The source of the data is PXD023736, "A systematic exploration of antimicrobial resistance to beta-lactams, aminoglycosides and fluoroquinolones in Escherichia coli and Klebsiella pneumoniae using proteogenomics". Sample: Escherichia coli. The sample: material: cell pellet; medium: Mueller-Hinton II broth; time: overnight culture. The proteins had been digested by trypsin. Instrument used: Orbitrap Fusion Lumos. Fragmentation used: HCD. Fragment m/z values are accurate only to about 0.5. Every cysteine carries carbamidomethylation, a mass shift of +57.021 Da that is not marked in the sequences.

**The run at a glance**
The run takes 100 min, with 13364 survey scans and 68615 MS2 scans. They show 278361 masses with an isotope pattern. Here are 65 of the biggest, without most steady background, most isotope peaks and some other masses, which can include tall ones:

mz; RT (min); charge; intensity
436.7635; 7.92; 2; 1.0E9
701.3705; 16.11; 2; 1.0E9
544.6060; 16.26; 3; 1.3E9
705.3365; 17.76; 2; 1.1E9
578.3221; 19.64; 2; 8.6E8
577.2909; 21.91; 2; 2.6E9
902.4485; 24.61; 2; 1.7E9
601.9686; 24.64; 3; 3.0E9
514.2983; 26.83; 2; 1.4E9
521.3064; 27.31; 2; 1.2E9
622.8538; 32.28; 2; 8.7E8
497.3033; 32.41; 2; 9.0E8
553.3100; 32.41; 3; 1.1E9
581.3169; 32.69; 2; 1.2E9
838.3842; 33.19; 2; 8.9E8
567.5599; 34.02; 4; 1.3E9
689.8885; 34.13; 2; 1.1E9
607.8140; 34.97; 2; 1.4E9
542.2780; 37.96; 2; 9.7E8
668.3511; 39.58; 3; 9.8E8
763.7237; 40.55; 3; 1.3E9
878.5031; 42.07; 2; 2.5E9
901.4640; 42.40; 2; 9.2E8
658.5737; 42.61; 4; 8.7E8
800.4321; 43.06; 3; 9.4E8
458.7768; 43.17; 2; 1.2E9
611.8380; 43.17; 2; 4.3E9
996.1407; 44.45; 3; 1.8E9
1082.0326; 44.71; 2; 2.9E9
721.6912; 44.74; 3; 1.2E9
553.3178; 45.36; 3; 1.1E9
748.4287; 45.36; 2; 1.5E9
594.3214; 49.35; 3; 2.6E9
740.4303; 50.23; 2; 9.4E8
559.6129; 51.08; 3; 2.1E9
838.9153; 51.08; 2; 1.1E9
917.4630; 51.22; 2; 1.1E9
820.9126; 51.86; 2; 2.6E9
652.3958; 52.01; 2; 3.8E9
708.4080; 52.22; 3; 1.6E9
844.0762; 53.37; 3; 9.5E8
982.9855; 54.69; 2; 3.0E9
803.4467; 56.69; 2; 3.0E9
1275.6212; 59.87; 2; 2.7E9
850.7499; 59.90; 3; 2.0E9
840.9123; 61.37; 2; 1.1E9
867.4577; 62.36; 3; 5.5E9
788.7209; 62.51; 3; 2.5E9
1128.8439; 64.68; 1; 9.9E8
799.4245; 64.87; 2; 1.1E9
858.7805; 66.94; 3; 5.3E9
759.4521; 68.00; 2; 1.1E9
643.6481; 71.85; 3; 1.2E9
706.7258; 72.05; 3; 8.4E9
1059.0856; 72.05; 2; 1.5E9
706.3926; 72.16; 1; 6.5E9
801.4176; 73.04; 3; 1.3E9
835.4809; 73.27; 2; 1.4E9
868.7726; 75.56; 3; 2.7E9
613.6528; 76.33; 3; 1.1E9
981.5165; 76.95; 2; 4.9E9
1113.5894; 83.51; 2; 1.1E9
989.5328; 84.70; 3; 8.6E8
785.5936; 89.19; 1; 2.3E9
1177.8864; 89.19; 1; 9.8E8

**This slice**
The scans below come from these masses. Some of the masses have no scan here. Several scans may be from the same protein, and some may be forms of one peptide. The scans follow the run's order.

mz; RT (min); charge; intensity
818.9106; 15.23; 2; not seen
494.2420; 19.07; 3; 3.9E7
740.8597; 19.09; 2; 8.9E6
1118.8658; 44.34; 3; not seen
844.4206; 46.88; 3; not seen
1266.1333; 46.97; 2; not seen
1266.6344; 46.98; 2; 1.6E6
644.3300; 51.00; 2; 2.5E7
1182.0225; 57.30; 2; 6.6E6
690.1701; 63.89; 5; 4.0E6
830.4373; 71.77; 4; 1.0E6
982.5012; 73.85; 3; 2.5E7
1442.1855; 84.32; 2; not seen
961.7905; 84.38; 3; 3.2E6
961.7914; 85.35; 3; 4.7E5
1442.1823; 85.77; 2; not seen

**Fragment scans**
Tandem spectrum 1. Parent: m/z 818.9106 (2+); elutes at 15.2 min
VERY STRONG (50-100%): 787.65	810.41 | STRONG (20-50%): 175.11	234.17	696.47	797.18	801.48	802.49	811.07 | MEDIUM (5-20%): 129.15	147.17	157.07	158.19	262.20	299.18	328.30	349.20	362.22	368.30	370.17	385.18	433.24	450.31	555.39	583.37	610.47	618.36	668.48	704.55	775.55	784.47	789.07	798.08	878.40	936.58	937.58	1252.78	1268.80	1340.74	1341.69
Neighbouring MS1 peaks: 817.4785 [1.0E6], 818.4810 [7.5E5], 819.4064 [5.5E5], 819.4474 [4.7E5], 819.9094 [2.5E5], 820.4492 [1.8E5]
Candidates:
- RAGTPFAPGANPMHGR, 90%
From: PFL-like enzyme TdcE (tdcE, P42632)
Peak assignments: y1 175.11 | y9 936.58 | b13 1268.80 | y1-H2O 157.07 | y14-H2O(2+) 696.47 | b4-H2O 368.30 | a1 129.15 | y9+i 937.58

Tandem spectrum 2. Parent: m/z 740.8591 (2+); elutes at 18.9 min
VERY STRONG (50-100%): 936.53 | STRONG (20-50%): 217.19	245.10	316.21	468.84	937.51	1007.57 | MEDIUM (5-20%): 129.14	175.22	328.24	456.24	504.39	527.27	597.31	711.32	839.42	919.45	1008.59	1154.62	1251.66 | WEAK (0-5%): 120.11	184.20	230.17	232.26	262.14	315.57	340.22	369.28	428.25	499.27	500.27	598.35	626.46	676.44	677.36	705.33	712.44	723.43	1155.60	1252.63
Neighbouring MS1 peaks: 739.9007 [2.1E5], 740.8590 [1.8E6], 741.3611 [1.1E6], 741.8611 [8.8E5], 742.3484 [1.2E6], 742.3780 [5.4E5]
Candidates:
- AGTPFAPGANPMHGR, 99%
From: PFL-like enzyme TdcE (tdcE, P42632)
Peak assignments: y1 175.22 | y2 232.26 | y3 369.28 | y4 500.27 | y5 597.31 | y6 711.32 | y8 839.42 | y9 936.53 | y9(2+) 468.84 | y10 1007.57 | y10(2+) 504.39 | y11 1154.62 | y12 1251.66 | y12(2+) 626.46 | y14(2+) 705.33 | b2 129.14 | b3 230.17 | y9-NH3 919.45 | b5-H2O 456.24 | b6-H2O 527.27 | imm(F) 120.11 | y5+i 598.35 | y6+i 712.44 | y9+i 937.51 | y10+i 1008.59 | y11+i 1155.60 | y12+i 1252.63

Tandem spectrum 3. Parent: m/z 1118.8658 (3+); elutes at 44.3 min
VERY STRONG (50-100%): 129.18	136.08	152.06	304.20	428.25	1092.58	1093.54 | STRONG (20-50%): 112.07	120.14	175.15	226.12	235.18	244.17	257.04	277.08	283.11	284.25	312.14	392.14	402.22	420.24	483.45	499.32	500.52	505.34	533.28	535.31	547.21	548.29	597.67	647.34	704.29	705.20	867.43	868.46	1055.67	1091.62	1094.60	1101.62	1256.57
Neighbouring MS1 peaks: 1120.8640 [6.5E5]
Candidates:
- VKPIRDENGLAVDFEIDGEYPQYGN(deam)NDER at M+1, 65%
- VKPIRDENGLAVDFEIDGEYPQYGNNDER at M+2, 10%
- VKPIRDENGLAVDFEIDGEYPQYGNN(deam)DER at M+1, 5%
A deamidated peptide is hard to tell from a heavier isotope of the unmodified one.
From: PFL-like enzyme TdcE (tdcE, P42632)
Peak assignments, taking the likeliest candidate: y1 175.15 | y2 304.20 | y4 533.28 | y9 1093.54 | y10 1256.57 | b9(2+) 505.34 | b11(2+) 597.67 | b12(2+) 647.34 | y3-NH3 402.22 | b4-H2O or b7(2+) 420.24 | imm(F) 120.14 | imm(Y) 136.08 | y9+i 1094.60

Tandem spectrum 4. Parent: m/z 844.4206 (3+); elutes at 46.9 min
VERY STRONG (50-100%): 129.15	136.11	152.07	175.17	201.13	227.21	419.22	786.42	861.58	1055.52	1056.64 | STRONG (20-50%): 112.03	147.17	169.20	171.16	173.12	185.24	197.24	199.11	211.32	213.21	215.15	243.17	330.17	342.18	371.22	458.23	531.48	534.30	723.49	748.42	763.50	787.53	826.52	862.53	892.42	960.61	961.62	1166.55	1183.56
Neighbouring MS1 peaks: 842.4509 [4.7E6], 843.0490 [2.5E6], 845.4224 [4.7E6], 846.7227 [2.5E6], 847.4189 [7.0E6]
Candidates:
- KYAAQVSIVTSSLQYENDDLMR, 90%
- KFAAKVSIDTSSLQYENDDLMR, 10%
The evidence is split between these peptides.
From: PFL-like enzyme TdcE (tdcE, P42632)
Peak assignments, taking the likeliest candidate: y1 175.17 | y3 419.22 | y4 534.30 | y6 763.50 | y7 892.42 | y8 1055.52 | y9 1183.56 | y13(2+) 786.42 | b7 748.42 | b8 861.58 | b9 960.61 | b10(2+) 531.48 | imm(Y) 136.11 | b8+i 862.53 | b9+i 961.62 | y8+i 1056.64

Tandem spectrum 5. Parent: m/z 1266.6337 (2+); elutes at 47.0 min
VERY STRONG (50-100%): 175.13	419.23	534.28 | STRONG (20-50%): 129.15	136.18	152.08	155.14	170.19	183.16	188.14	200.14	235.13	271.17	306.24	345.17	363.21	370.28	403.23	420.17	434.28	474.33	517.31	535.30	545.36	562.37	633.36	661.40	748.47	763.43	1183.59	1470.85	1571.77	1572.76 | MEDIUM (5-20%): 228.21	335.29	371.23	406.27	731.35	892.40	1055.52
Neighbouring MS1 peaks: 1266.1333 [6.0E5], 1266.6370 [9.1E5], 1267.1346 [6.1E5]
Candidates:
- KYAAQVSIVTSSLQYENDDLMR at M+1, 99%
From: PFL-like enzyme TdcE (tdcE, P42632)
Peak assignments: y1 175.13 | y2 306.24 | y3 419.23 | y4 534.28 | y6 763.43 | y7 892.40 | y8 1055.52 | y9 1183.59 | y12 1470.85 | y13 1571.77 | b3 363.21 | b4 434.28 | b5 562.37 | b6 661.40 | b7 748.47 | y4-NH3 517.31 | b3-H2O 345.17 | b5-NH3 545.36 | b7-NH3 731.35 | a3 335.29 | a4 406.27 | a6 633.36 | imm(Y) 136.18 | y3+i 420.17 | y4+i 535.30 | y13+i 1572.76

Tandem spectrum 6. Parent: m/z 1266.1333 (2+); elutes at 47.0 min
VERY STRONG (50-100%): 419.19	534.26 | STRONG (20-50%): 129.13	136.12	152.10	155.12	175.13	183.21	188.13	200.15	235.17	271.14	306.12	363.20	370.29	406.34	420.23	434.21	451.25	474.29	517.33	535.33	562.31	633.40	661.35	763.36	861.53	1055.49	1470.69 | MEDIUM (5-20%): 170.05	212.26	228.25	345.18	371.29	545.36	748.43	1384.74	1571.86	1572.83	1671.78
Same neutral mass as scan 4, at another charge and at about the same time. Shared peaks include that scan's b7, b8, y1, y3, y4, y6 and y8.
Candidates:
- KYAAQVSIVTSSLQYENDDLMR, 90%
From: PFL-like enzyme TdcE (tdcE, P42632)
Peak assignments: y1 175.13 | y2 306.12 | y3 419.19 | y4 534.26 | y6 763.36 | y8 1055.49 | y12 1470.69 | y13 1571.86 | b3 363.20 | b4 434.21 | b5 562.31 | b6 661.35 | b7 748.43 | b8 861.53 | y4-NH3 517.33 | b3-H2O 345.18 | b5-NH3 545.36 | a4 406.34 | a6 633.40 | imm(Y) 136.12 | y3+i 420.23 | y4+i 535.33 | y13+i 1572.83

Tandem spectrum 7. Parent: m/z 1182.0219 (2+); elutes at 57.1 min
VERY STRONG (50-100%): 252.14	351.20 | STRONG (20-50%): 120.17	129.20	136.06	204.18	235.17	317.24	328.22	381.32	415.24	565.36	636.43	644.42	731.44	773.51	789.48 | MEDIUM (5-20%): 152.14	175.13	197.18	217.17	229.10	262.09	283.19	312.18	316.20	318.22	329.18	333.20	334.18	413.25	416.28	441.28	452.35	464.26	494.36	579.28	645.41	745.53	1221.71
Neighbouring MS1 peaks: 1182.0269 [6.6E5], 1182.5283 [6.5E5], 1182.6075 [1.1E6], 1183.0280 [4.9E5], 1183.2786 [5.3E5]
Candidates:
- TDFNSDDYAIACCVSPMVIGK, 90%
From: PFL-like enzyme TdcE (tdcE, P42632)
Peak assignments: y2 204.18 | y3 317.24 | y4 416.28 | y6 644.42 | y7 731.44 | y11 1221.71 | b2 217.17 | b5 565.36 | y1-H2O 129.20 | imm(F) 120.17 | imm(Y) 136.06 | y6+i 645.41

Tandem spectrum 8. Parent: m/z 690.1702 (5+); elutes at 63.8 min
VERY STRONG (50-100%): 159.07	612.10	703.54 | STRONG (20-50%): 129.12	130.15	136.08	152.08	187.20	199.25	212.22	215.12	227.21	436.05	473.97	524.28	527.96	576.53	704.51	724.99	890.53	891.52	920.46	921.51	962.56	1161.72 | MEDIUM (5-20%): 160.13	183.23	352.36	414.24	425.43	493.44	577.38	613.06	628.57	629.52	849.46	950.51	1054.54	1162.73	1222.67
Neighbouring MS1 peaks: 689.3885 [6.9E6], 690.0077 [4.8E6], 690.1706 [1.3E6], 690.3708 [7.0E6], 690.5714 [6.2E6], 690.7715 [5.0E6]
Candidates:
- YLHTLHTMGPAPEPNLTILWSEELPIAFKK, 90%
From: PFL-like enzyme TdcE (tdcE, P42632)
Peak assignments: y4 493.44 | y6 703.54 | y6(2+) 352.36 | y10 1161.72 | b3 414.24 | b9 1054.54 | b9(2+) 527.96 | b10(2+) 576.53 | b11 1222.67 | b11(2+) 612.10 | b13(2+) 724.99 | y1-H2O 129.12 | imm(Y) 136.08 | imm(W) 159.07 | y6+i 704.51 | y10+i 1162.73

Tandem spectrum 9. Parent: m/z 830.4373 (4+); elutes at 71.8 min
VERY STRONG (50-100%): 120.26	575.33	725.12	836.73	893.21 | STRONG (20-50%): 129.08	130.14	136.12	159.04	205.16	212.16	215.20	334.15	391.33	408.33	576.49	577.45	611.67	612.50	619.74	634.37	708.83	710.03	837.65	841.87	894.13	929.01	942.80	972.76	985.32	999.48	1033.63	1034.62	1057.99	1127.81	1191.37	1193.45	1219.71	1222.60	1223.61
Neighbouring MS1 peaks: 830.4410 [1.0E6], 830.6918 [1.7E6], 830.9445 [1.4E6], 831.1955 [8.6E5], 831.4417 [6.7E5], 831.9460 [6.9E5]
Compared with scan 8, this peptide measures about 128.09 Da lighter. Recurring here: that scan's b11 and b13(2+). Moved by the same mass: that scan's y6 to 575.33 (y5 here), y10 to 1033.63 (y9 here).
Candidates:
- YLHTLHTMGPAPEPNLTILWSEELPIAFK, 90%
From: PFL-like enzyme TdcE (tdcE, P42632)
Peak assignments: y5 575.33 | y9 1033.63 | y10 1219.71 | b11 1222.60 | b13(2+) 725.12 | y1-H2O 129.08 | y1-NH3 130.14 | b18-H2O(2+) 985.32 | imm(F) 120.26 | imm(Y) 136.12 | imm(W) 159.04 | y5+i 576.49 | y9+i 1034.62 | b11+i 1223.61

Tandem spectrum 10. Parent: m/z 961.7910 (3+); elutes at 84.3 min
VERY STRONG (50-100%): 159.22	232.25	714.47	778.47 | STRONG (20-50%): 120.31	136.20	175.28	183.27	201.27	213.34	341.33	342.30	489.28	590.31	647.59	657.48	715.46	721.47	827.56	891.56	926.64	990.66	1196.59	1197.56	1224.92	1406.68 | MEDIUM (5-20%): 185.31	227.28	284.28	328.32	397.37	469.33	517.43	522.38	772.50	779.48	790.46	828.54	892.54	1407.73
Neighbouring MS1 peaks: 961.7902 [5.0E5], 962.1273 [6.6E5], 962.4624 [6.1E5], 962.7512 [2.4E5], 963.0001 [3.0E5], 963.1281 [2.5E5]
Candidates:
- TPEFDSLFSGDPIWATEVIGGM(ox)GLDGR, 90%
From: PFL-like enzyme TdcE (tdcE, P42632)
Peak assignments: y1 175.28 | y2 232.25 | y5 517.43 | y7 721.47 | y8 778.47 | y9 891.56 | y10 990.66 | b3 328.32 | b5 590.31 | b7 790.46 | b8(2+) 469.33 | b11 1196.59 | b12(2+) 647.59 | b13 1406.68 | b7-H2O 772.50 | imm(F) 120.31 | imm(W) 159.22 | y8+i 779.48 | y9+i 892.54 | b11+i 1197.56 | b13+i 1407.73

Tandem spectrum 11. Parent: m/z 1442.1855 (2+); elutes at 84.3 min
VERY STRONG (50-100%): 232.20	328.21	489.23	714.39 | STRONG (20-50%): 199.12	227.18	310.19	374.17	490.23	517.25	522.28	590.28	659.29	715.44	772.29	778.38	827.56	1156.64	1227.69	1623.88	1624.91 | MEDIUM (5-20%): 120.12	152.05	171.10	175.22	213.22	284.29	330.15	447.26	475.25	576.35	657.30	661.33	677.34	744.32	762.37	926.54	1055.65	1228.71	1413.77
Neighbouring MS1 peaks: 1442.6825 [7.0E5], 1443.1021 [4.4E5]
Same neutral mass as scan 10, in a different charge state and at about the same time. Recurring here: that scan's b3, b5, y1, y2, y5 and y8.
Candidates:
- TPEFDSLFSGDPIWATEVIGGM(ox)GLDGR, 90%
From: PFL-like enzyme TdcE (tdcE, P42632)
Peak assignments: y1 175.22 | y2 232.20 | y5 517.25 | y8 778.38 | b2 199.12 | b3 328.21 | b4 475.25 | b5 590.28 | b6 677.34 | y3-NH3 330.15 | b3-H2O 310.19 | b6-H2O 659.29 | b7-H2O 772.29 | a2 171.10 | a4 447.26 | a7 762.37 | imm(F) 120.12

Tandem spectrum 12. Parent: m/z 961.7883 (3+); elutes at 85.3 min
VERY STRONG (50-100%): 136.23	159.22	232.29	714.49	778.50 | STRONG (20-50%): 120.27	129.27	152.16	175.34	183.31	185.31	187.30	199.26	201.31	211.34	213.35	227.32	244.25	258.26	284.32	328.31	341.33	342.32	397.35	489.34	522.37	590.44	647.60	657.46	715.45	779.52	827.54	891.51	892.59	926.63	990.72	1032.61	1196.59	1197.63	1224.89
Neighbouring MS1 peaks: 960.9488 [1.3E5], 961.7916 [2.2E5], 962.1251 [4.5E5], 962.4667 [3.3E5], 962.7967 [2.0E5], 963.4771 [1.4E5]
The same precursor as scan 10. The peaks in common include that scan's b3, b5, b11, y1, y2, y8, y9 and y10.
Candidates:
- TPEFDSLFSGDPIWATEVIGGM(ox)GLDGR, 90%
From: PFL-like enzyme TdcE (tdcE, P42632)
Peak assignments: y1 175.34 | y2 232.29 | y8 778.50 | y9 891.51 | y10 990.72 | b2 199.26 | b3 328.31 | b5 590.44 | b11 1196.59 | imm(F) 120.27 | imm(W) 159.22 | y8+i 779.52 | y9+i 892.59 | b11+i 1197.63

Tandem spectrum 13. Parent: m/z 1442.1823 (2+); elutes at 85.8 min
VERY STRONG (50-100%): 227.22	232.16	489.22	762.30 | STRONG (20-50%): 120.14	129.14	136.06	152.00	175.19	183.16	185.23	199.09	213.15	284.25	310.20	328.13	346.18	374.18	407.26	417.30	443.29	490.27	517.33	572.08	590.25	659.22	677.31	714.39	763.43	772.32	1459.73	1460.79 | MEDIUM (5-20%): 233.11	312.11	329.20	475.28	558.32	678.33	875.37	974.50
The same neutral mass as scan 10, at another charge. A modification may sit on another residue here, which would move the fragments between the two sites. Shared peaks include that scan's b3, b5, y1, y2 and y5.
Candidates:
- TPEFDSLFSGDPIW(ox)ATEVIGGMGLDGR, 80%
- TPEFDSLFSGDP(ox)IWATEVIGGMGLDGR, 5%
Positional isomers that this scan does not fully resolve.
From: PFL-like enzyme TdcE (tdcE, P42632)
Peak assignments, taking the likeliest candidate: y1 175.19 | y2 232.16 | y5 517.33 | y8 762.30 | y9 875.37 | y10 974.50 | b2 199.09 | b3 328.13 | b4 475.28 | b5 590.25 | b6 677.31 | y4-NH3 443.29 | b3-H2O 310.20 | b6-H2O 659.22 | b7-H2O 772.32 | imm(F) 120.14 | y8+i 763.43

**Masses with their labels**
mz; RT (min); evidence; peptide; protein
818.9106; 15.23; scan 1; RAGTPFAPGANPMHGR; tdcE
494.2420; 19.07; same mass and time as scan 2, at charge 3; AGTPFAPGANPMHGR; tdcE
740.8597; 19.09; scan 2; AGTPFAPGANPMHGR; tdcE
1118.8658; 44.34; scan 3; VKPIRDENGLAVDFEIDGEYPQYGN(deam)NDER at M+1 (uncertain); tdcE
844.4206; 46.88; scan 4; KYAAQVSIVTSSLQYENDDLMR; tdcE
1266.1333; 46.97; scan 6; KYAAQVSIVTSSLQYENDDLMR; tdcE
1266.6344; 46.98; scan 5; KYAAQVSIVTSSLQYENDDLMR at M+1; tdcE
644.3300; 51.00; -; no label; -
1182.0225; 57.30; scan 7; TDFNSDDYAIACCVSPMVIGK; tdcE
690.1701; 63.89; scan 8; YLHTLHTMGPAPEPNLTILWSEELPIAFKK; tdcE
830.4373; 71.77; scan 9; YLHTLHTMGPAPEPNLTILWSEELPIAFK; tdcE
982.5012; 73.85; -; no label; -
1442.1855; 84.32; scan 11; TPEFDSLFSGDPIWATEVIGGM(ox)GLDGR; tdcE
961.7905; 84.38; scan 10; TPEFDSLFSGDPIWATEVIGGM(ox)GLDGR; tdcE
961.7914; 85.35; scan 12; TPEFDSLFSGDPIWATEVIGGM(ox)GLDGR; tdcE
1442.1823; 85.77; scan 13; TPEFDSLFSGDPIW(ox)ATEVIGGMGLDGR (site uncertain); tdcE

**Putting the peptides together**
- Scans 1, 2, 3, 4, 5, 6, 7, 8, 9, 10, 11, 12 and 13: 8 peptides of PFL-like enzyme TdcE (tdcE, P42632). These scans cover residues 325-351, 361-432, 549-577 and 629-644 of its 764 residues.